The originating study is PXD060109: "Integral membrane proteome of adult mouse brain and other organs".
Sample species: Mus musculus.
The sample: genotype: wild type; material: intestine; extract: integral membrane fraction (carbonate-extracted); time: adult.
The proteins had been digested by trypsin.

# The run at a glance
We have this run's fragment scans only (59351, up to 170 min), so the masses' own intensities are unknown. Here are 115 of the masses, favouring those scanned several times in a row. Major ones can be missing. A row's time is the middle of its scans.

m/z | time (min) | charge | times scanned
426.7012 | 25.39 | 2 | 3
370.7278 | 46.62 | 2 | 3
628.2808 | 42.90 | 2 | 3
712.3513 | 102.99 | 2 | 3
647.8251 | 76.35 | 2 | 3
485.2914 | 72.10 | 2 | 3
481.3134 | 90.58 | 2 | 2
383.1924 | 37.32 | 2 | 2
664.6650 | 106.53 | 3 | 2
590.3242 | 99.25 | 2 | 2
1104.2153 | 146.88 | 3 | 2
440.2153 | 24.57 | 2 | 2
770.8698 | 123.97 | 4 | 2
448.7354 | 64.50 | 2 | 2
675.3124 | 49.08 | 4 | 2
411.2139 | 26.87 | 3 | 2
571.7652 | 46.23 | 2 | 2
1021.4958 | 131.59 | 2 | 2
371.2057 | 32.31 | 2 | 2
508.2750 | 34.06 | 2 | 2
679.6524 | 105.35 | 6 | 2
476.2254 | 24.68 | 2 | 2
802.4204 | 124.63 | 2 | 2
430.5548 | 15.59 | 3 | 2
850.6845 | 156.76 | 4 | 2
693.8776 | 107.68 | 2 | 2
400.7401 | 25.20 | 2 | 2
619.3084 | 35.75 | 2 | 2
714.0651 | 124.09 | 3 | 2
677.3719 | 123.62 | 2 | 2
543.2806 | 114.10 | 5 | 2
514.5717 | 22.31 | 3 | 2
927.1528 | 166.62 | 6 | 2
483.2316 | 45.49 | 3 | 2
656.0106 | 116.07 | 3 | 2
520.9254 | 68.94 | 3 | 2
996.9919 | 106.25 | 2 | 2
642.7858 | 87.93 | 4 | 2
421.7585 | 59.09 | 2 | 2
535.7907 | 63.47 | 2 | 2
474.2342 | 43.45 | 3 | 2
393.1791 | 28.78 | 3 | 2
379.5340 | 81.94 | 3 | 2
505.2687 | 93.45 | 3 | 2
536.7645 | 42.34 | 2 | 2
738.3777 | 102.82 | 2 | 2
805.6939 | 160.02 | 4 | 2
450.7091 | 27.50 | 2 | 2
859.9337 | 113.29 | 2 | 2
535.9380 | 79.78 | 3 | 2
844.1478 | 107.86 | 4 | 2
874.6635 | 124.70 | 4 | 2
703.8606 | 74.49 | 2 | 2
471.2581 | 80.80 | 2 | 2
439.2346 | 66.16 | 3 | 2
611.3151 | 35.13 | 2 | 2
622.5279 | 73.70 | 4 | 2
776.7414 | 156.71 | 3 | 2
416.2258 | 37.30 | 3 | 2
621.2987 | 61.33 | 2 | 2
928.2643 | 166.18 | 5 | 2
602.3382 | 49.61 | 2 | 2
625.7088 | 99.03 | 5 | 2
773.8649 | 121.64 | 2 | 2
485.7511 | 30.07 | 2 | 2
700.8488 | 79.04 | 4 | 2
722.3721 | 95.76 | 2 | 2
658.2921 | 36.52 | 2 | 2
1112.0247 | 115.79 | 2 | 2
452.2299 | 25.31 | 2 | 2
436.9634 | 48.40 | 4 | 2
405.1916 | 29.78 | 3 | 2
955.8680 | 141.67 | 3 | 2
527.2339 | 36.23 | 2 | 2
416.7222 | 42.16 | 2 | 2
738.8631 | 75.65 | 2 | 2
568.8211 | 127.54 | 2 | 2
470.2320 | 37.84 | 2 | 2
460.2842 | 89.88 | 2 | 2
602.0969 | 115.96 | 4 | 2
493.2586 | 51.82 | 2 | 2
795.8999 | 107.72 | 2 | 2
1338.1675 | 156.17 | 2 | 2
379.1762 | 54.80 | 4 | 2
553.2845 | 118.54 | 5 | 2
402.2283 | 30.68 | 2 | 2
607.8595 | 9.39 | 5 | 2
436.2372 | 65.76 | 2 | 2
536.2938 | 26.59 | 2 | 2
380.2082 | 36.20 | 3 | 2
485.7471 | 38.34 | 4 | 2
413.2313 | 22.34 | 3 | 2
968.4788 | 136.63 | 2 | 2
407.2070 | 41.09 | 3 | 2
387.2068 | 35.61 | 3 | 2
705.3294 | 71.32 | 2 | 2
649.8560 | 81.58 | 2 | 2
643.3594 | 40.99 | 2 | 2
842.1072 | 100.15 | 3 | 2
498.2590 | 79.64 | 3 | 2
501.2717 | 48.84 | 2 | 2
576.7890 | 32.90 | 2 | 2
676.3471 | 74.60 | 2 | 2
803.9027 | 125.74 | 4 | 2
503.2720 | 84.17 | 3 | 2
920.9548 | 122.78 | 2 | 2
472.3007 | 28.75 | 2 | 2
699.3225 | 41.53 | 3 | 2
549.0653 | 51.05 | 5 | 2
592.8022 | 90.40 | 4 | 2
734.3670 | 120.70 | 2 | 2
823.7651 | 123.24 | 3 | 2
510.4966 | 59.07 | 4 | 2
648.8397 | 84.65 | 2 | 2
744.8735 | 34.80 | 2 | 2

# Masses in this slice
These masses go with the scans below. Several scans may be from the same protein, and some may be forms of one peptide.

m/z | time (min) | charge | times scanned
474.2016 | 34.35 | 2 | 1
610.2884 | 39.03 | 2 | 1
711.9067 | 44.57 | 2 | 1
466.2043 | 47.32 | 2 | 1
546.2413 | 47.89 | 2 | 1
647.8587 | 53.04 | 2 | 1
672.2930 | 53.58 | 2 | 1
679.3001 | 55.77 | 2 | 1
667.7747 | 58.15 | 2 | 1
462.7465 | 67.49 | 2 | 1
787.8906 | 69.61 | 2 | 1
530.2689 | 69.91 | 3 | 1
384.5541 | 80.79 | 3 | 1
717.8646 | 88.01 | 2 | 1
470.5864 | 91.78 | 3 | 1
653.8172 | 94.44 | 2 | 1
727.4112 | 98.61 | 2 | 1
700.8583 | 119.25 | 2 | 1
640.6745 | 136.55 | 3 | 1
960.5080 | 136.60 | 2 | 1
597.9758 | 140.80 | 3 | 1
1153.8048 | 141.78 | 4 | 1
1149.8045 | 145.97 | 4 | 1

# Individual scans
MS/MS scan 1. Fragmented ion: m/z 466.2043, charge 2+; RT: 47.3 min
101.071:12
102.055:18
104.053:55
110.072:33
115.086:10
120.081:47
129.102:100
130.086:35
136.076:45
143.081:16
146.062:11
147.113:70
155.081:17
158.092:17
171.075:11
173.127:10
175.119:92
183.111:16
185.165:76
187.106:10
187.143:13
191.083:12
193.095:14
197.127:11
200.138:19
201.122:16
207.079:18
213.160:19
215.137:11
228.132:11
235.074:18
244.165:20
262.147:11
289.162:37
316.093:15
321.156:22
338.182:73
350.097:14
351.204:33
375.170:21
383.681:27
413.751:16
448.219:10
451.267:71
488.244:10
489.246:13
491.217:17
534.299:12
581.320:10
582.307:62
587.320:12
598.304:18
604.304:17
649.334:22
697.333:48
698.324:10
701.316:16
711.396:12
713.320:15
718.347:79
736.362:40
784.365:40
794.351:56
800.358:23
Peptide: M[+15.9949]SDMIYR, firm
Fragment ions: 175.119 is y1 | 338.182 is y2 | 451.267 is y3 | 582.307 is y4 | 697.333 is y5 | 784.365 is y6 | 235.074 is b2 | 158.092 is y1-NH3 | 321.156 is y2-NH3 | 383.681 is y6-H2O++ | 171.075 is b2-CH4SO | 207.079 is a2 | 104.053 is immonium M | 136.076 is immonium Y

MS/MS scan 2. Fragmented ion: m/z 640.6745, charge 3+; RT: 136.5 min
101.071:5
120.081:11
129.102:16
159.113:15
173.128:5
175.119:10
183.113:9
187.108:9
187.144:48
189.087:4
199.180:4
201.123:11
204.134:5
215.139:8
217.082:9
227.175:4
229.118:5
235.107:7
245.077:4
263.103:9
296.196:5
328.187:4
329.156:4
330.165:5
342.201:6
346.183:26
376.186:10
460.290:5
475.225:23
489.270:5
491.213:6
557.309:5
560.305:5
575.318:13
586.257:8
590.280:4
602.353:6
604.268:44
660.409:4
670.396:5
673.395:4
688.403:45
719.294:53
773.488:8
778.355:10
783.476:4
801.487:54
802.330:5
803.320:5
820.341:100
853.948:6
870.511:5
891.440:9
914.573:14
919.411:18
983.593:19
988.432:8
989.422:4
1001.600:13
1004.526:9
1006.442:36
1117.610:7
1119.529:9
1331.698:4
Peptide: KAFLDLLLSVTDEEGNR, firm
Fragment ions: 175.119 is y1 | 346.183 is y3 | 475.225 is y4 | 604.268 is y5 | 719.294 is y6 | 820.341 is y7 | 919.411 is y8 | 1006.442 is y9 | 1119.529 is y10 | 460.290 is b4 | 575.318 is b5 | 688.403 is b6 | 801.487 is b7 | 914.573 is b8 | 1001.600 is b9 | 329.156 is y3-NH3 | 586.257 is y5-H2O | 802.330 is y7-H2O | 803.320 is y7-NH3 | 988.432 is y9-H2O | 989.422 is y9-NH3 | 183.113 is b2-NH3 | 557.309 is b5-H2O | 670.396 is b6-H2O | 783.476 is b7-H2O | 983.593 is b9-H2O | 660.409 is a6 | 773.488 is a7 | 159.113 is internal SV-CO | 173.128 is internal LS-CO | 187.108 is internal SV | 189.087 is internal TD-CO | 199.180 is internal LL-CO | 201.123 is internal LS | 217.082 is internal TD | 227.175 is internal LL | 229.118 is internal LD | 245.077 is internal DE | 342.201 is internal LDL | 376.186 is internal FLD | 489.270 is internal FLDL | 120.081 is immonium F

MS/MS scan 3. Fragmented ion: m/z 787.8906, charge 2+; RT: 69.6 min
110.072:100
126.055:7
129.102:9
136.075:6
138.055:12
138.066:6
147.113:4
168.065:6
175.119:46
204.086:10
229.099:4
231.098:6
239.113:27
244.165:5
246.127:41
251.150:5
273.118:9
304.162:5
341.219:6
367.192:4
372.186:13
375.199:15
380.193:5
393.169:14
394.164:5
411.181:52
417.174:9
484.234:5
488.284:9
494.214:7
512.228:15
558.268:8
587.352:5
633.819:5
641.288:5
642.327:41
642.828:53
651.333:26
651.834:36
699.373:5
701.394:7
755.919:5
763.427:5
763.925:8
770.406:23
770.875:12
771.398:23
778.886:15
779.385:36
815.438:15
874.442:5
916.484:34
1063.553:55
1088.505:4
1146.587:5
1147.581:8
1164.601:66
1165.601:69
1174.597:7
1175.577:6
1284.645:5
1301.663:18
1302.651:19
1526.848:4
Peptide: C[+57.0215]LHTFTNNVIAER, firm
Fragment ions: 175.119 is y1 | 304.162 is y2 | 375.199 is y3 | 488.284 is y4 | 587.352 is y5 | 701.394 is y6 | 815.438 is y7 | 916.484 is y8 | 1063.553 is y9 | 1164.601 is y10 | 1301.663 is y11 | 651.333 is y11++ | 411.181 is b3 | 512.228 is b4 | 1146.587 is y10-H2O | 1147.581 is y10-NH3 | 642.327 is y11-H2O++ | 393.169 is b3-H2O | 494.214 is b4-H2O | 641.288 is b5-H2O | 246.127 is a2 | 484.234 is a4 | 778.886 is p-H2O++ | 239.113 is internal HT | 251.150 is internal LH | 110.072 is immonium H | 642.828 is y11-H2O++ M+1 | 651.834 is y11++ M+1 | 1165.601 is y10 M+1

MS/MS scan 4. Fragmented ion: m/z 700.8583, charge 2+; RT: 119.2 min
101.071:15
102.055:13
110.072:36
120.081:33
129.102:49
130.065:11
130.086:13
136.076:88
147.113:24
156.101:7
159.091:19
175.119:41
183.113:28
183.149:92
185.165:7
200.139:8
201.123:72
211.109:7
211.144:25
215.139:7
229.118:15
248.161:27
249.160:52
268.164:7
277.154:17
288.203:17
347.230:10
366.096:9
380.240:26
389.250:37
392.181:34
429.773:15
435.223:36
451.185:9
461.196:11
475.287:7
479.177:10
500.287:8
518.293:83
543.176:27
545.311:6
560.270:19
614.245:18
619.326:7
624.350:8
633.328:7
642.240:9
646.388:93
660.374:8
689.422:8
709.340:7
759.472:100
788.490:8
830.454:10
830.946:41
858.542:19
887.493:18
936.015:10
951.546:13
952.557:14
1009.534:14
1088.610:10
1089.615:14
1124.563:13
Peptide: YLDC[+47.9847]VIKETLR, good
Fragment ions: 175.119 is y1 | 288.203 is y2 | 389.250 is y3 | 518.293 is y4 | 646.388 is y5 | 759.472 is y6 | 380.240 is y6++ | 858.542 is y7 | 429.773 is y7++ | 1009.534 is y8 | 1124.563 is y9 | 619.326 is y10++ | 277.154 is b2 | 392.181 is b3 | 543.176 is b4 | 642.240 is b5 | 500.287 is y4-H2O | 249.160 is a2 | 614.245 is a5 | 201.123 is internal LD-CO | 215.139 is internal TL | 229.118 is internal LD | 366.096 is internal DC[+47.9847]V | 479.177 is internal LDC[+47.9847]V | 102.055 is immonium E | 136.076 is immonium Y

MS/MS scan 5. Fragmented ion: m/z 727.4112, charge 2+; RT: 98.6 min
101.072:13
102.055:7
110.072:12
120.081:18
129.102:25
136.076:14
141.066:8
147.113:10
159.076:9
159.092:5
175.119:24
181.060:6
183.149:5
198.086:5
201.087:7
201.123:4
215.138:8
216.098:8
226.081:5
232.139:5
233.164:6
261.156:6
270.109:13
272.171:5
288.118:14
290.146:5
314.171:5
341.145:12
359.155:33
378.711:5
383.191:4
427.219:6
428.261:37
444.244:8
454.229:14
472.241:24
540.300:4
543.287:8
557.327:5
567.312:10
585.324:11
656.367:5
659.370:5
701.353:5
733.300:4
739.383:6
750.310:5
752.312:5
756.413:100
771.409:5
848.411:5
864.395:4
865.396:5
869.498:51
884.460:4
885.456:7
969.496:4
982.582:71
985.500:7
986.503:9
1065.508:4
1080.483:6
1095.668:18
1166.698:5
Peptide: GTEAIIIPYALHR, firm
Fragment ions: 175.119 is y1 | 756.413 is y6 | 378.711 is y6++ | 869.498 is y7 | 982.582 is y8 | 1095.668 is y9 | 1166.698 is y10 | 159.076 is b2 | 288.118 is b3 | 359.155 is b4 | 472.241 is b5 | 585.324 is b6 | 739.383 is y6-NH3 | 141.066 is b2-H2O | 270.109 is b3-H2O | 341.145 is b4-H2O | 454.229 is b5-H2O | 567.312 is b6-H2O | 444.244 is a5 | 557.327 is a6 | 201.087 is internal EA | 314.171 is internal EAI | 102.055 is immonium E | 110.072 is immonium H | 136.076 is immonium Y

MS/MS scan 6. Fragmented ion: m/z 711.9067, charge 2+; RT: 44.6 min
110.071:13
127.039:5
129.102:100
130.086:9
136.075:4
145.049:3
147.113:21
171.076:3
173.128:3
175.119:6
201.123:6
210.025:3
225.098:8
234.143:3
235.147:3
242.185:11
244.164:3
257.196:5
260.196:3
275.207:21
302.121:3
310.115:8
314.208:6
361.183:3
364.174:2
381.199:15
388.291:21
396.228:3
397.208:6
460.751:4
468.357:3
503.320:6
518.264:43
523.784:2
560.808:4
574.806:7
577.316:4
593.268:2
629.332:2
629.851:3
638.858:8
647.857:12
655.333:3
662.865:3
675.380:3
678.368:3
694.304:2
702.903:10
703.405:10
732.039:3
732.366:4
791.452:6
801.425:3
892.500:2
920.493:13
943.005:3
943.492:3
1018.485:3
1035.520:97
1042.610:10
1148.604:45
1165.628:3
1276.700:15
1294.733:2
Peptide: SHRPVTLEDLKK, firm
Fragment ions: 147.113 is y1 | 275.207 is y2 | 388.291 is y3 | 503.320 is y4 | 1042.610 is y9 | 225.098 is b2 | 381.199 is b3 | 577.316 is b5 | 678.368 is b6 | 791.452 is b7 | 396.228 is b7++ | 920.493 is b8 | 460.751 is b8++ | 1035.520 is b9 | 518.264 is b9++ | 1148.604 is b10 | 574.806 is b10++ | 1276.700 is b11 | 638.858 is b11++ | 129.102 is y1-H2O | 130.086 is y1-NH3 | 257.196 is y2-H2O | 364.174 is b3-NH3 | 629.851 is b11-H2O++ | 892.500 is a8 | 702.903 is p-H2O++ | 173.128 is internal VT-CO | 201.123 is internal VT | 242.185 is internal LK | 314.208 is internal VTL | 655.333 is internal PVTLED | 110.071 is immonium H | 703.405 is p-H2O++ M+1

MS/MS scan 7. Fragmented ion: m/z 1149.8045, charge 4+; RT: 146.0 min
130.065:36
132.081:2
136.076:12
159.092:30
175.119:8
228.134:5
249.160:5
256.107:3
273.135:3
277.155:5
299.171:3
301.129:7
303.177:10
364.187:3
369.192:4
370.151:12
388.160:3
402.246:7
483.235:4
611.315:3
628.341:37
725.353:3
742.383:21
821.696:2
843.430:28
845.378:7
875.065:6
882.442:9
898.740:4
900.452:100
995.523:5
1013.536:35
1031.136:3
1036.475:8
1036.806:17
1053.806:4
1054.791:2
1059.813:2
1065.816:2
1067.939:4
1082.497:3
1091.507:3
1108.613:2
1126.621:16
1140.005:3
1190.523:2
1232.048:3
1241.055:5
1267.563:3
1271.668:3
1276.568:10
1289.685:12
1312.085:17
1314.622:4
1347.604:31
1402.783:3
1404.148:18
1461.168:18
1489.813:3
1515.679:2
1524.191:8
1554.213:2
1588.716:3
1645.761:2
Peptide: LSQEDIREEVDTFMFEGHDTTAAAINWSLYLLGTNPEVQR, firm
Fragment ions: 175.119 is y1 | 303.177 is y2 | 402.246 is y3 | 628.341 is y5 | 742.383 is y6 | 843.430 is y7 | 900.452 is y8 | 1013.536 is y9 | 1126.621 is y10 | 1289.685 is y11 | 1402.783 is y12 | 1489.813 is y13 | 1314.622 is b11 | 1082.497 is b18++ | 1140.005 is b19++ | 1190.523 is b20++ | 1241.055 is b21++ | 1276.568 is b22++ | 1312.085 is b23++ | 875.065 is b23+++ | 1347.604 is b24++ | 898.740 is b24+++ | 1404.148 is b25++ | 1461.168 is b26++ | 1554.213 is b27++ | 1036.475 is b27+++ | 611.315 is y5-NH3 | 725.353 is y6-NH3 | 882.442 is y8-H2O | 995.523 is y9-H2O | 1108.613 is y10-H2O | 1271.668 is y11-H2O | 1232.048 is b21-H2O++ | 1267.563 is b22-H2O++ | 1588.716 is b28-H2O++ | 1645.761 is b29-NH3++ | 228.134 is internal IN | 249.160 is internal LY-CO | 273.135 is internal NW-CO | 277.155 is internal LY | 299.171 is internal AIN | 301.129 is internal NW | 364.187 is internal SLY | 370.151 is internal NWS-H2O | 388.160 is internal NWS | 136.076 is immonium Y | 159.092 is immonium W | 1036.806 is b27+++ M+1

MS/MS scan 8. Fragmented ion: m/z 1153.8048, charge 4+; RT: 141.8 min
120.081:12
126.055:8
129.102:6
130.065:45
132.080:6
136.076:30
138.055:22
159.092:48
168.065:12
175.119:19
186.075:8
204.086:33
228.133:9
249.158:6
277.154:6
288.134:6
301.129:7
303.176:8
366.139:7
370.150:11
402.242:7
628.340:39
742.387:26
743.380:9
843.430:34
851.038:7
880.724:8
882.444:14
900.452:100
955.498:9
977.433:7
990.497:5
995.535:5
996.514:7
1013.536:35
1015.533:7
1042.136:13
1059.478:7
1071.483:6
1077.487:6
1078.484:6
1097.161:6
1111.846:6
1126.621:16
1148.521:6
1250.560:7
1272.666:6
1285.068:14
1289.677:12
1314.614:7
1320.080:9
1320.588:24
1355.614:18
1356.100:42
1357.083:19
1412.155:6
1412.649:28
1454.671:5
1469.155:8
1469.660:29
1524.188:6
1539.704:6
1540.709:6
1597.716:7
Against scan 7, the neutral mass is about 16.00 Da heavier. Shared peaks include that scan's y3, y5, y6, y7, y8, y9, y10 and y11. Moved by the same mass, divided by the ion's charge: that scan's b23++ to 1320.080, b24++ to 1355.614, b25++ to 1412.155, b26++ to 1469.155.
Peptide: LSQEDIREEVDTFM[+15.9949]FEGHDTTAAAINWSLYLLGTNPEVQR, good
Fragment ions: 175.119 is y1 | 303.176 is y2 | 402.242 is y3 | 628.340 is y5 | 742.387 is y6 | 843.430 is y7 | 900.452 is y8 | 1013.536 is y9 | 1126.621 is y10 | 1289.677 is y11 | 1314.614 is b11 | 1320.080 is b23++ | 1355.614 is b24++ | 1412.155 is b25++ | 1469.155 is b26++ | 882.444 is y8-H2O | 995.535 is y9-H2O | 996.514 is y9-NH3 | 1272.666 is y11-NH3 | 228.133 is internal IN | 249.158 is internal LY-CO | 277.154 is internal LY | 301.129 is internal NW | 120.081 is immonium F | 136.076 is immonium Y | 159.092 is immonium W | 1320.588 is b23++ M+1

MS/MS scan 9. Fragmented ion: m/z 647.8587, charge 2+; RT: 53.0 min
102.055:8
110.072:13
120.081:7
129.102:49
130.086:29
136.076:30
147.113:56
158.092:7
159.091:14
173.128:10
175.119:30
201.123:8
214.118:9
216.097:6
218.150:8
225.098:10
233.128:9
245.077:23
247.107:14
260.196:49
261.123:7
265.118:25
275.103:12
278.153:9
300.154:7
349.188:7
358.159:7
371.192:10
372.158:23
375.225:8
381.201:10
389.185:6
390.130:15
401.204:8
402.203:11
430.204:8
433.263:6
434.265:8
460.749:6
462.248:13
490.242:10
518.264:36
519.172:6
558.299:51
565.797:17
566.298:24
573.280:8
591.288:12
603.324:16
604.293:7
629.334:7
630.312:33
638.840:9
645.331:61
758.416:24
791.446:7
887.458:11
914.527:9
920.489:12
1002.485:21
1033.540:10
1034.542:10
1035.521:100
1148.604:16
Compared with scan 6, this peptide measures about 128.10 Da lighter. Recurring here: scan 6's b3, b7, b8, b8++, b9, b9++, b10 and y1. Shifted by that mass: that scan's y3 to 260.196 (y2 here), y4 to 375.225 (y3 here), y9 to 914.527 (y8 here).
Peptide: SHRPVTLEDLK, firm
Fragment ions: 147.113 is y1 | 260.196 is y2 | 375.225 is y3 | 914.527 is y8 | 225.098 is b2 | 381.201 is b3 | 791.446 is b7 | 920.489 is b8 | 460.749 is b8++ | 1035.521 is b9 | 518.264 is b9++ | 1148.604 is b10 | 129.102 is y1-H2O | 130.086 is y1-NH3 | 565.797 is b10-H2O++ | 566.298 is b10-NH3++ | 358.159 is internal LED | 102.055 is immonium E | 110.072 is immonium H

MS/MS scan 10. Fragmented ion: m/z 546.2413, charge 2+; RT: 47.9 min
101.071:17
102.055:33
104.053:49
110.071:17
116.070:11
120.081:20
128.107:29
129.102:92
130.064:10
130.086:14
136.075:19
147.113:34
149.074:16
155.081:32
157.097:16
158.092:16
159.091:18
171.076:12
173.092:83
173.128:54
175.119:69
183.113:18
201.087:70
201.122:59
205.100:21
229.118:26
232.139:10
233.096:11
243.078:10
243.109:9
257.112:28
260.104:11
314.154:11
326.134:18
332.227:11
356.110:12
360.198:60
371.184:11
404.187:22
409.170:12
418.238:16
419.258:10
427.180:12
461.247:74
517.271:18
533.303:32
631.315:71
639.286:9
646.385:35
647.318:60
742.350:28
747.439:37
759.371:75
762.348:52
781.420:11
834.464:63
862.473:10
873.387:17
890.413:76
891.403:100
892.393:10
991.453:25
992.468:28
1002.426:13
Peptide: AEEDWTGAGR, firm
Fragment ions: 175.119 is y1 | 232.139 is y2 | 360.198 is y4 | 461.247 is y5 | 647.318 is y6 | 762.348 is y7 | 891.403 is y8 | 201.087 is b2 | 158.092 is y1-NH3 | 873.387 is y8-H2O | 1002.426 is y9-H2O | 173.092 is a2 | 102.055 is immonium E | 159.091 is immonium W
Likely co-fragmented peptide: VTMQNLNDR [z=2] - 201.122 is b2 | 404.187 is y3 | 517.271 is y4 | 631.315 is y5 | 759.371 is y6 | 890.413 is y7

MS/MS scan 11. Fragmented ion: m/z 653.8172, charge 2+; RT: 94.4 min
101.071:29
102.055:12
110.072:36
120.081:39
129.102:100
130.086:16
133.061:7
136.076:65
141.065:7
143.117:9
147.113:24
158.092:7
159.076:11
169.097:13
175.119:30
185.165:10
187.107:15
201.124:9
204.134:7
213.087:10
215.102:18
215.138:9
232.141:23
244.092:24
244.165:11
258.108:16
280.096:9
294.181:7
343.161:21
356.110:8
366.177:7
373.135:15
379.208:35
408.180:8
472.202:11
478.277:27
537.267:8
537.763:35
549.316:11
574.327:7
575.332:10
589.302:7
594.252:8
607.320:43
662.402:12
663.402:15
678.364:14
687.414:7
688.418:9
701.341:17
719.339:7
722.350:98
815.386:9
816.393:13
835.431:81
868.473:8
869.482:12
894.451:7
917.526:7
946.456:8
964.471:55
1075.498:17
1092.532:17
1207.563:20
Peptide: VDQELDEVFGR, firm
Fragment ions: 175.119 is y1 | 232.141 is y2 | 379.208 is y3 | 478.277 is y4 | 607.320 is y5 | 722.350 is y6 | 835.431 is y7 | 964.471 is y8 | 1092.532 is y9 | 1207.563 is y10 | 215.102 is b2 | 343.161 is b3 | 472.202 is b4 | 1075.498 is b9 | 158.092 is y1-NH3 | 589.302 is y5-H2O | 946.456 is y8-H2O | 537.763 is y9-H2O++ | 187.107 is a2 | 244.092 is internal DQ | 258.108 is internal QE | 373.135 is internal DQE | 101.071 is immonium Q | 102.055 is immonium E | 120.081 is immonium F

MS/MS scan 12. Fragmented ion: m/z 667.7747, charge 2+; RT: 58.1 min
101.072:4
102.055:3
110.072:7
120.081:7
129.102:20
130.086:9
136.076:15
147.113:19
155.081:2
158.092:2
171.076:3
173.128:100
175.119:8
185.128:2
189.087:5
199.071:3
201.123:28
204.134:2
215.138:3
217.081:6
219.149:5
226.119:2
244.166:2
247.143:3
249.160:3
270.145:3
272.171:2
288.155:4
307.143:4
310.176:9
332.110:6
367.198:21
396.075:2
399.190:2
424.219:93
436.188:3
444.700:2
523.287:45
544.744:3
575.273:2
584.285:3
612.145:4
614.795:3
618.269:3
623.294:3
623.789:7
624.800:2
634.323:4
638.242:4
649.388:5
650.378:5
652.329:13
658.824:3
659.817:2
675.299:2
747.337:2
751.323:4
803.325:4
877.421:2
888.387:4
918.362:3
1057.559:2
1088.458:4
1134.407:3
Peptide: SLSEDC[+47.9847]EVGGYK, good
Fragment ions: 147.113 is y1 | 310.176 is y2 | 367.198 is y3 | 424.219 is y4 | 523.287 is y5 | 652.329 is y6 | 803.325 is y7 | 201.123 is b2 | 288.155 is b3 | 129.102 is y1-H2O | 130.086 is y1-NH3 | 634.323 is y6-H2O | 270.145 is b3-H2O | 399.190 is b4-H2O | 173.128 is a2 | 189.087 is internal SE-CO | 199.071 is internal SE-H2O | 217.081 is internal SE | 332.110 is internal SED | 102.055 is immonium E | 136.076 is immonium Y

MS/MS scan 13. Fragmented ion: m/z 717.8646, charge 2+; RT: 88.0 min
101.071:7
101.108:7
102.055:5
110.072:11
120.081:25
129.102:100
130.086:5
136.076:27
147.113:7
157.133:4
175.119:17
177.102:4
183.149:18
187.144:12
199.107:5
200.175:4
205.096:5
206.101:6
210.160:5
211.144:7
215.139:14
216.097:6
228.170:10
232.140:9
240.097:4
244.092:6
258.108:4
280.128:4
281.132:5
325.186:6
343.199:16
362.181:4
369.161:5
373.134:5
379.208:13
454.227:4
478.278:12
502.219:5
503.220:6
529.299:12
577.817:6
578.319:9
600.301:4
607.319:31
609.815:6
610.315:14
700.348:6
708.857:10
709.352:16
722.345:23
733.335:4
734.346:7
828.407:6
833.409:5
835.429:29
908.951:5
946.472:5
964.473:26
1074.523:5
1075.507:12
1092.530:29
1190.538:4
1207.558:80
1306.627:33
Against scan 11, this peptide measures about 128.09 Da heavier. Shared peaks include that scan's y3, y4, y5, y6, y7, y8, y9 and y10. Shifted by that mass: that scan's b2 to 343.199 (b3 here), b4 to 600.301 (b5 here).
Peptide: KVDQELDEVFGR, firm
Fragment ions: 175.119 is y1 | 232.140 is y2 | 379.208 is y3 | 478.278 is y4 | 607.319 is y5 | 722.345 is y6 | 835.429 is y7 | 964.473 is y8 | 1092.530 is y9 | 1207.558 is y10 | 1306.627 is y11 | 228.170 is b2 | 343.199 is b3 | 600.301 is b5 | 828.407 is b7 | 362.181 is y3-NH3 | 1074.523 is y9-H2O | 1075.507 is y9-NH3 | 1190.538 is y10-NH3 | 210.160 is b2-H2O | 211.144 is b2-NH3 | 325.186 is b3-H2O | 454.227 is b4-NH3 | 101.108 is a1 | 200.175 is a2 | 708.857 is p-H2O++ | 709.352 is p-NH3++ | 177.102 is internal FG-CO | 205.096 is internal FG | 216.097 is internal DQ-CO | 240.097 is internal QE-H2O | 244.092 is internal DQ | 258.108 is internal QE | 373.134 is internal DQE | 101.071 is immonium Q | 102.055 is immonium E | 120.081 is immonium F

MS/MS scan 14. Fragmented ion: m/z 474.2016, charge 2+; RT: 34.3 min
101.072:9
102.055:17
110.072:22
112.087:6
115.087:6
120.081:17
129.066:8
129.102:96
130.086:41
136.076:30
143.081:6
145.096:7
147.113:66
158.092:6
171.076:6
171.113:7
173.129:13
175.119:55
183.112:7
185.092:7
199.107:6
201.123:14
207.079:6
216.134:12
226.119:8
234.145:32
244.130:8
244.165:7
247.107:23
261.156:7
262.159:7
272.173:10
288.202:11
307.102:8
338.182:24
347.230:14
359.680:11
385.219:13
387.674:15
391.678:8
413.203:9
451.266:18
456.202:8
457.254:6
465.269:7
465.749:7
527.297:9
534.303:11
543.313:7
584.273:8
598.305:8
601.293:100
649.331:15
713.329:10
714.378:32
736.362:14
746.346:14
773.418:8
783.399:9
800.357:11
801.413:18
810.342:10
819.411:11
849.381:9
Compared with scan 1, the neutral mass is about 15.99 Da heavier. Shared peaks include scan 1's y1, y2 and y3. Moved by the same mass: scan 1's y4 to 598.305, y5 to 713.329, y6 to 800.357.
Peptide: M[+15.9949]SDM[+15.9949]IYR, firm
Fragment ions: 175.119 is y1 | 338.182 is y2 | 451.266 is y3 | 598.305 is y4 | 713.329 is y5 | 800.357 is y6 | 158.092 is y1-NH3 | 534.303 is y4-CH4SO | 649.331 is y5-CH4SO | 736.362 is y6-CH4SO | 391.678 is y6-H2O++ | 171.076 is b2-CH4SO | 207.079 is a2 | 112.087 is immonium R-NH3 | 136.076 is immonium Y
Likely co-fragmented peptide: RIDTDLSK [z=2] - 147.113 is y1 | 234.145 is y2 | 347.230 is y3 | 385.219 is b3 | 601.293 is b5 | 714.378 is b6 | 801.413 is b7

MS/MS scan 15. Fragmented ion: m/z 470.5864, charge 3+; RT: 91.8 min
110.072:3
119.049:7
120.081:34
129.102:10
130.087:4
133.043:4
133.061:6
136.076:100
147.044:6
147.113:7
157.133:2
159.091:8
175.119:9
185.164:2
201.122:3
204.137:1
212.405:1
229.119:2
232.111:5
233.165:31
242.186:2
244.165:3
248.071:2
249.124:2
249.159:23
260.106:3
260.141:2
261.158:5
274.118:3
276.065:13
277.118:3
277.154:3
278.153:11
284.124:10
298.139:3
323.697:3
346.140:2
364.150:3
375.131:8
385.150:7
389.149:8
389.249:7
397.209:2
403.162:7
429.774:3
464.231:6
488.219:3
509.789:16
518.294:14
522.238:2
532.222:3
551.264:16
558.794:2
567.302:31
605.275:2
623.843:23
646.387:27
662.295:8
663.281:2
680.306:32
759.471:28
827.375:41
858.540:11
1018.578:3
Against scan 4, this peptide measures about 9.04 Da heavier. Recurring here: scan 4's b2, y1, y3, y4, y5, y6, y7 and y7++. Moved by the same mass, divided by the ion's charge: scan 4's y8 to 1018.578, y10++ to 623.843.
Peptide: YLDC[+57.0215]VIKETLR, firm
Fragment ions: 175.119 is y1 | 389.249 is y3 | 518.294 is y4 | 646.387 is y5 | 323.697 is y5++ | 759.471 is y6 | 858.540 is y7 | 429.774 is y7++ | 1018.578 is y8 | 509.789 is y8++ | 567.302 is y9++ | 623.843 is y10++ | 277.154 is b2 | 558.794 is y9-NH3++ | 249.159 is a2 | 201.122 is internal LD-CO | 229.119 is internal LD | 232.111 is internal C[+57.0215]V-CO | 242.186 is internal IK | 248.071 is internal DC[+57.0215]-CO | 260.106 is internal C[+57.0215]V | 276.065 is internal DC[+57.0215] | 375.131 is internal DC[+57.0215]V | 389.149 is internal LDC[+57.0215] | 488.219 is internal LDC[+57.0215]V | 133.043 is immonium C(cam) | 136.076 is immonium Y

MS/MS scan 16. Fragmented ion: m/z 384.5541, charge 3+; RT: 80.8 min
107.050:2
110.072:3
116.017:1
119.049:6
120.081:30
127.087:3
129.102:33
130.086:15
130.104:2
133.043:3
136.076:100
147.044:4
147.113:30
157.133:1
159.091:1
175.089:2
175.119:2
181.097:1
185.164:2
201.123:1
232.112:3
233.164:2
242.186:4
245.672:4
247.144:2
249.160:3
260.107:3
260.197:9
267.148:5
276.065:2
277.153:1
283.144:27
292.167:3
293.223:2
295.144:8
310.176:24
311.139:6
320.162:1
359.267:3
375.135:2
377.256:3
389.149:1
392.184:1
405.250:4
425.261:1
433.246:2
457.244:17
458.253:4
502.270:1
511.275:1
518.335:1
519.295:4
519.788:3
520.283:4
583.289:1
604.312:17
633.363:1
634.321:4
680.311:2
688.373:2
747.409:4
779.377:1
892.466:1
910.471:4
Peptide: LKYLDC[+57.0215]VIK, firm
Fragment ions: 147.113 is y1 | 260.197 is y2 | 359.267 is y3 | 519.295 is y4 | 634.321 is y5 | 747.409 is y6 | 910.471 is y7 | 519.788 is y8++ | 242.186 is b2 | 405.250 is b3 | 518.335 is b4 | 633.363 is b5 | 892.466 is b7 | 129.102 is y1-H2O | 130.086 is y1-NH3 | 502.270 is y4-NH3 | 511.275 is y8-NH3++ | 377.256 is a3 | 232.112 is internal C[+57.0215]V-CO | 249.160 is internal YL-CO | 260.107 is internal C[+57.0215]V | 276.065 is internal DC[+57.0215] | 277.153 is internal YL | 292.167 is internal KY | 375.135 is internal DC[+57.0215]V | 389.149 is internal LDC[+57.0215] | 392.184 is internal YLD | 133.043 is immonium C(cam) | 136.076 is immonium Y | 130.104 is y1-H2O M+1

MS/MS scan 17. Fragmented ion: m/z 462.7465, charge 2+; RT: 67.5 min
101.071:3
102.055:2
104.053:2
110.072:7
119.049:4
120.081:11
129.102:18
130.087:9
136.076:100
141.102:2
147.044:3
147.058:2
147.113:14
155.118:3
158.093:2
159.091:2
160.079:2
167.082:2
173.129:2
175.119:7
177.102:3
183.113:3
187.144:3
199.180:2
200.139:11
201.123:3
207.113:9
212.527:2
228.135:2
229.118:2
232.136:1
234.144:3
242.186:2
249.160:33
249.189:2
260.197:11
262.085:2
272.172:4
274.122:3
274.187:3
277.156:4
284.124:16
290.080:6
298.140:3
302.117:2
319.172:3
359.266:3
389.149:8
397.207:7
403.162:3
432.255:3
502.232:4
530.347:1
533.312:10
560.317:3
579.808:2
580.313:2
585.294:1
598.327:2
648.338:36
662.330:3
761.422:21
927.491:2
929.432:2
Compared with scan 16, this peptide measures about 227.16 Da lighter. Shared peaks include scan 16's y1, y2 and y3.
Peptide: YLDC[+71.0371]VIK, good
Fragment ions: 147.113 is y1 | 260.197 is y2 | 359.266 is y3 | 533.312 is y4 | 648.338 is y5 | 761.422 is y6 | 277.156 is b2 | 129.102 is y1-H2O | 130.087 is y1-NH3 | 242.186 is y2-H2O | 249.160 is a2 | 201.123 is internal LD-CO | 229.118 is internal LD | 262.085 is internal DC[+71.0371]-CO | 274.122 is internal C[+71.0371]V | 290.080 is internal DC[+71.0371] | 389.149 is internal DC[+71.0371]V | 403.162 is internal LDC[+71.0371] | 502.232 is internal LDC[+71.0371]V | 136.076 is immonium Y

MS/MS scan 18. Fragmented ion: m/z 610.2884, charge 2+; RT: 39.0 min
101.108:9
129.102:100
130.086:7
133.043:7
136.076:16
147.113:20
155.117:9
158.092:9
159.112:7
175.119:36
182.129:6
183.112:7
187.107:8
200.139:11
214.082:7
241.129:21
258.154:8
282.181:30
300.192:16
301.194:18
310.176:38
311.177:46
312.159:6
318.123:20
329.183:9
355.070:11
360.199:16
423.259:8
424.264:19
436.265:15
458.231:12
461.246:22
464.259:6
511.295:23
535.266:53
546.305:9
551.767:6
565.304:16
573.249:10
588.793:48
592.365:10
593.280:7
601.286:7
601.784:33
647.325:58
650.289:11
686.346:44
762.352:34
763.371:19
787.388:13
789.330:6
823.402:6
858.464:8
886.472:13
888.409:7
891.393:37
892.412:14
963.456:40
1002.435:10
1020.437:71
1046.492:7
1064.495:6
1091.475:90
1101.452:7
Compared with scan 10, this peptide measures about 128.09 Da heavier. Shared peaks include that scan's y1, y4, y5, y6, y7 and y8. Shifted by that mass: scan 10's b2 to 329.183 (b3 here).
Peptide: KAEEDWTGAGR, firm
Fragment ions: 175.119 is y1 | 360.199 is y4 | 461.246 is y5 | 647.325 is y6 | 762.352 is y7 | 891.393 is y8 | 1020.437 is y9 | 1091.475 is y10 | 200.139 is b2 | 329.183 is b3 | 573.249 is b5 | 158.092 is y1-NH3 | 1002.435 is y9-H2O | 182.129 is b2-H2O | 183.112 is b2-NH3 | 312.159 is b3-NH3 | 101.108 is a1 | 601.286 is p-H2O++
Likely co-fragmented peptide: TRAELDTVC[+57.0215]R [z=2] - 258.154 is b2 | 535.266 is y4 | 650.289 is y5 | 686.346 is b6 | 763.371 is y6 | 892.412 is y7 | 963.456 is y8 | 1046.492 is b9

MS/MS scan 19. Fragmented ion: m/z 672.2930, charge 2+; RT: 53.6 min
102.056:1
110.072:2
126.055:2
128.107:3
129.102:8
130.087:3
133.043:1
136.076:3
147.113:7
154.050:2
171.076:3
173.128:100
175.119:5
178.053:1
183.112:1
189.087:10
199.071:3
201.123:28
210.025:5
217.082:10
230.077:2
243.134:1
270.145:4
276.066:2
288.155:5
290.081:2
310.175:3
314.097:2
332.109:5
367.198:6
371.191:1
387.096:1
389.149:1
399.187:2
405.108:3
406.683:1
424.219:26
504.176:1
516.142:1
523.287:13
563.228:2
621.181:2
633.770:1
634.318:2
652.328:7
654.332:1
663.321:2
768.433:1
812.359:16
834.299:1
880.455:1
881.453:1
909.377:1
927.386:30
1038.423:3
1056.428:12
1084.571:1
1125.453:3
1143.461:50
Compared with scan 12, this peptide measures about 9.04 Da heavier. Shared peaks include scan 12's b2, b3, y1, y2, y3, y4, y5 and y6. Moved by the same mass: scan 12's y7 to 812.359.
Peptide: SLSEDC[+57.0215]EVGGYK, firm
Fragment ions: 147.113 is y1 | 310.175 is y2 | 367.198 is y3 | 424.219 is y4 | 523.287 is y5 | 652.328 is y6 | 812.359 is y7 | 406.683 is y7++ | 927.386 is y8 | 1056.428 is y9 | 1143.461 is y10 | 201.123 is b2 | 288.155 is b3 | 129.102 is y1-H2O | 130.087 is y1-NH3 | 634.318 is y6-H2O | 909.377 is y8-H2O | 1038.423 is y9-H2O | 1125.453 is y10-H2O | 563.228 is y10-H2O++ | 183.112 is b2-H2O | 270.145 is b3-H2O | 399.187 is b4-H2O | 173.128 is a2 | 189.087 is internal SE-CO | 199.071 is internal SE-H2O | 217.082 is internal SE | 276.066 is internal DC[+57.0215] | 290.081 is internal C[+57.0215]E | 314.097 is internal SED-H2O | 332.109 is internal SED | 387.096 is internal EDC[+57.0215]-H2O | 389.149 is internal C[+57.0215]EV | 405.108 is internal EDC[+57.0215] | 504.176 is internal DC[+57.0215]EV | 102.056 is immonium E | 133.043 is immonium C(cam) | 136.076 is immonium Y

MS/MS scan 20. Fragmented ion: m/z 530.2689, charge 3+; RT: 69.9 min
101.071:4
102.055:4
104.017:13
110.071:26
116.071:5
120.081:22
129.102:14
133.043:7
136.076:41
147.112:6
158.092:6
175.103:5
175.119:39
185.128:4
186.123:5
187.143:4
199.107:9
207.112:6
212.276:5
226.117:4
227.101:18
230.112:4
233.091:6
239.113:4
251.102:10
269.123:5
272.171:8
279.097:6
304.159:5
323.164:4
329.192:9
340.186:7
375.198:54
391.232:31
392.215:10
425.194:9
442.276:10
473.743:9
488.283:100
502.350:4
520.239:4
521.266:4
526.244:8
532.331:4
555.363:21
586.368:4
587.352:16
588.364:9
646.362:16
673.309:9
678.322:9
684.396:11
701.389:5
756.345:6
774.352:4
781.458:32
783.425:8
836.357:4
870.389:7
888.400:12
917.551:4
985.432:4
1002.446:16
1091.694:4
Against scan 3, this peptide measures about 14.02 Da heavier. Recurring here: scan 3's y1, y2, y3, y4, y5 and y6. Shifted by that mass: that scan's b3 to 425.194, b4 to 526.244.
Peptide: C[+71.0371]LHTFTNNVIAER, fair
Fragment ions: 175.119 is y1 | 304.159 is y2 | 375.198 is y3 | 488.283 is y4 | 587.352 is y5 | 701.389 is y6 | 425.194 is b3 | 526.244 is b4 | 673.309 is b5 | 774.352 is b6 | 888.400 is b7 | 1002.446 is b8 | 158.092 is y1-NH3 | 756.345 is b6-H2O | 870.389 is b7-H2O | 985.432 is b8-NH3 | 185.128 is internal IA | 239.113 is internal HT | 102.055 is immonium E | 110.071 is immonium H | 120.081 is immonium F

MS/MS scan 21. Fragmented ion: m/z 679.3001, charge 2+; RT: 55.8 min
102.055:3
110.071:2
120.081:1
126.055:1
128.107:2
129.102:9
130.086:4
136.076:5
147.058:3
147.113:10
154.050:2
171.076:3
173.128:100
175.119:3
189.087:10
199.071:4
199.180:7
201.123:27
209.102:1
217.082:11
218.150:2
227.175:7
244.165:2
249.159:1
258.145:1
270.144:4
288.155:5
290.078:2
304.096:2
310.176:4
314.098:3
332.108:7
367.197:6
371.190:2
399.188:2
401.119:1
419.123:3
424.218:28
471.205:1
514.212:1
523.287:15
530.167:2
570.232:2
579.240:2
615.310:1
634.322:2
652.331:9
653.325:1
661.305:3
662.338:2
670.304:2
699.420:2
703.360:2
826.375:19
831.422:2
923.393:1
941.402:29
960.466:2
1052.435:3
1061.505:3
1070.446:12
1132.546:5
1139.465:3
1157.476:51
Relative to scan 19, this peptide measures about 14.01 Da heavier. Shared peaks include that scan's b2, b3, y1, y2, y3, y4, y5 and y6. Moved by the same mass: scan 19's y7 to 826.375, y8 to 941.402, y9 to 1070.446, y10 to 1157.476.
Peptide: SLSEDC[+71.0371]EVGGYK, good
Fragment ions: 147.113 is y1 | 310.176 is y2 | 367.197 is y3 | 424.218 is y4 | 523.287 is y5 | 652.331 is y6 | 826.375 is y7 | 941.402 is y8 | 471.205 is y8++ | 1070.446 is y9 | 1157.476 is y10 | 579.240 is y10++ | 201.123 is b2 | 288.155 is b3 | 129.102 is y1-H2O | 130.086 is y1-NH3 | 634.322 is y6-H2O | 923.393 is y8-H2O | 1052.435 is y9-H2O | 1139.465 is y10-H2O | 570.232 is y10-H2O++ | 270.144 is b3-H2O | 399.188 is b4-H2O | 514.212 is b5-H2O | 173.128 is a2 | 189.087 is internal SE-CO | 199.071 is internal SE-H2O | 217.082 is internal SE | 290.078 is internal DC[+71.0371] | 304.096 is internal C[+71.0371]E | 314.098 is internal SED-H2O | 332.108 is internal SED | 419.123 is internal EDC[+71.0371] | 102.055 is immonium E | 136.076 is immonium Y

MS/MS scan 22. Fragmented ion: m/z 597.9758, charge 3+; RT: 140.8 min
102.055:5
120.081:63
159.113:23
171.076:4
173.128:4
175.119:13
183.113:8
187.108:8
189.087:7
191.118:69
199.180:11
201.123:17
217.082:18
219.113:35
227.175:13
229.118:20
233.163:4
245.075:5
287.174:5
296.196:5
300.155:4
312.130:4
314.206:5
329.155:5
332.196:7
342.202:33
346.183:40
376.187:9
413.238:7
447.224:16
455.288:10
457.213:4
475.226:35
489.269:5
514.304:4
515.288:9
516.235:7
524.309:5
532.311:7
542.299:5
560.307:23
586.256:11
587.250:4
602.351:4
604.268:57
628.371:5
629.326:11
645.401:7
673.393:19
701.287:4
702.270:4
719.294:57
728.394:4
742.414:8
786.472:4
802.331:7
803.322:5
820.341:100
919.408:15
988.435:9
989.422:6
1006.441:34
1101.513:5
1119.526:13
Against scan 2, the neutral mass is about 128.10 Da lighter. The peaks in common include that scan's y3, y4, y5, y6, y7, y8, y9 and y10. Moved by the same mass: scan 2's b4 to 332.196 (b3 here), b5 to 447.224 (b4 here), b6 to 560.307 (b5 here), b7 to 673.393 (b6 here), b8 to 786.472 (b7 here).
Peptide: AFLDLLLSVTDEEGNR, firm
Fragment ions: 175.119 is y1 | 346.183 is y3 | 475.226 is y4 | 604.268 is y5 | 719.294 is y6 | 820.341 is y7 | 919.408 is y8 | 1006.441 is y9 | 1119.526 is y10 | 219.113 is b2 | 332.196 is b3 | 447.224 is b4 | 560.307 is b5 | 673.393 is b6 | 786.472 is b7 | 329.155 is y3-NH3 | 457.213 is y4-H2O | 586.256 is y5-H2O | 701.287 is y6-H2O | 702.270 is y6-NH3 | 802.331 is y7-H2O | 803.322 is y7-NH3 | 988.435 is y9-H2O | 989.422 is y9-NH3 | 1101.513 is y10-H2O | 542.299 is b5-H2O | 191.118 is a2 | 532.311 is a5 | 645.401 is a6 | 159.113 is internal SV-CO | 173.128 is internal LS-CO | 183.113 is internal LS-H2O | 187.108 is internal SV | 189.087 is internal TD-CO | 199.180 is internal LL-CO | 201.123 is internal LS | 217.082 is internal TD | 227.175 is internal LL | 229.118 is internal LD | 245.075 is internal DE | 296.196 is internal LLS-H2O | 314.206 is internal LLS | 342.202 is internal LDL | 376.187 is internal FLD | 455.288 is internal LDLL | 489.269 is internal FLDL | 102.055 is immonium E | 120.081 is immonium F

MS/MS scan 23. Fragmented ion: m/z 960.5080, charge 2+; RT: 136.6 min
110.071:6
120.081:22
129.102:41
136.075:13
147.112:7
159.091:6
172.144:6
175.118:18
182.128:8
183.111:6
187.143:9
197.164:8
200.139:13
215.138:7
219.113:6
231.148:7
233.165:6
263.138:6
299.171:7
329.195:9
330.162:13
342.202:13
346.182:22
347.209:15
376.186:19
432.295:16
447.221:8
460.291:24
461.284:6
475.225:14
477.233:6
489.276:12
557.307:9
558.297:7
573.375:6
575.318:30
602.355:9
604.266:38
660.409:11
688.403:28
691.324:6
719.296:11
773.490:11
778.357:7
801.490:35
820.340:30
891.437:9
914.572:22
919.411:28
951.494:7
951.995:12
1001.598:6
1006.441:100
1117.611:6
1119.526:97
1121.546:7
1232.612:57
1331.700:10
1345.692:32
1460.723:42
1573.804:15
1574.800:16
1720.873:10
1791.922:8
The same neutral mass as scan 2, in a different charge state and at about the same time. Shared peaks include that scan's y3, y4, y5, y6, y7, y8, y9 and y10.
Peptide: KAFLDLLLSVTDEEGNR, firm
Fragment ions: 175.118 is y1 | 346.182 is y3 | 475.225 is y4 | 604.266 is y5 | 719.296 is y6 | 820.340 is y7 | 919.411 is y8 | 1006.441 is y9 | 1119.526 is y10 | 1232.612 is y11 | 1345.692 is y12 | 1460.723 is y13 | 1573.804 is y14 | 1720.873 is y15 | 1791.922 is y16 | 200.139 is b2 | 347.209 is b3 | 460.291 is b4 | 575.318 is b5 | 688.403 is b6 | 801.490 is b7 | 914.572 is b8 | 1001.598 is b9 | 182.128 is b2-H2O | 183.111 is b2-NH3 | 329.195 is b3-H2O | 557.307 is b5-H2O | 558.297 is b5-NH3 | 172.144 is a2 | 432.295 is a4 | 660.409 is a6 | 773.490 is a7 | 951.494 is p-H2O++ | 951.995 is p-NH3++ | 219.113 is internal AF | 342.202 is internal LDL | 376.186 is internal FLD | 447.221 is internal AFLD | 120.081 is immonium F | 1574.800 is y14 M+1

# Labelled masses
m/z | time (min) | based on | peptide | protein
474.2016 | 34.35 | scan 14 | M[+15.9949]SDM[+15.9949]IYR | Cyp4v2
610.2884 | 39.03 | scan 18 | KAEEDWTGAGR | Cyp4v2
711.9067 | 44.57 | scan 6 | SHRPVTLEDLKK | Cyp4v2
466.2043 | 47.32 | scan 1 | M[+15.9949]SDMIYR | Cyp4v2
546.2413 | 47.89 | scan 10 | AEEDWTGAGR | Cyp4v2
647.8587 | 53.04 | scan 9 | SHRPVTLEDLK | Cyp4v2
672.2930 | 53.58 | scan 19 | SLSEDC[+57.0215]EVGGYK | Cyp4v2
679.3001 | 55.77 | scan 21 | SLSEDC[+71.0371]EVGGYK | Cyp4v2
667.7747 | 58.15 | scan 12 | SLSEDC[+47.9847]EVGGYK | Cyp4v2
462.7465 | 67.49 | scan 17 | YLDC[+71.0371]VIK | Cyp4v2 (or a close relative)
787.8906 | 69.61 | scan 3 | C[+57.0215]LHTFTNNVIAER | Cyp4v2
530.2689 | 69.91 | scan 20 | C[+71.0371]LHTFTNNVIAER (uncertain) | Cyp4v2, if the peptide is right
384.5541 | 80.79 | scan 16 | LKYLDC[+57.0215]VIK | Cyp4v2
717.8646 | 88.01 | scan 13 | KVDQELDEVFGR | Cyp4v2
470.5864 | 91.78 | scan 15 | YLDC[+57.0215]VIKETLR | Cyp4v2
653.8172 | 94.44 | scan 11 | VDQELDEVFGR | Cyp4v2
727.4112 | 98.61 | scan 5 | GTEAIIIPYALHR | Cyp4v2
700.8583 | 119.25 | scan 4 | YLDC[+47.9847]VIKETLR | Cyp4v2
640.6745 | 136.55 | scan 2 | KAFLDLLLSVTDEEGNR | Cyp4v2
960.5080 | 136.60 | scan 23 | KAFLDLLLSVTDEEGNR | Cyp4v2
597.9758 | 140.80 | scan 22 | AFLDLLLSVTDEEGNR | Cyp4v2
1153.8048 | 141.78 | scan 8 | LSQEDIREEVDTFM[+15.9949]FEGHDTTAAAINWSLYLLGTNPEVQR | Cyp4v2
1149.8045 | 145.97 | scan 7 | LSQEDIREEVDTFMFEGHDTTAAAINWSLYLLGTNPEVQR | Cyp4v2

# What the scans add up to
- Scans 1, 2, 3, 4, 5, 6, 7, 8, 9, 10, 11, 12, 13, 14, 15, 16, 17, 18, 19, 21, 22 and 23: 16 peptides of Cytochrome P450 4V2 (Cyp4v2, Q9DBW0). These scans cover residues 226-232, 260-272, 277-287, 297-390, 401-412 and 416-428 of its 525 residues. 1 of the peptides could also come from a close relative. Scan 20 may belong here too.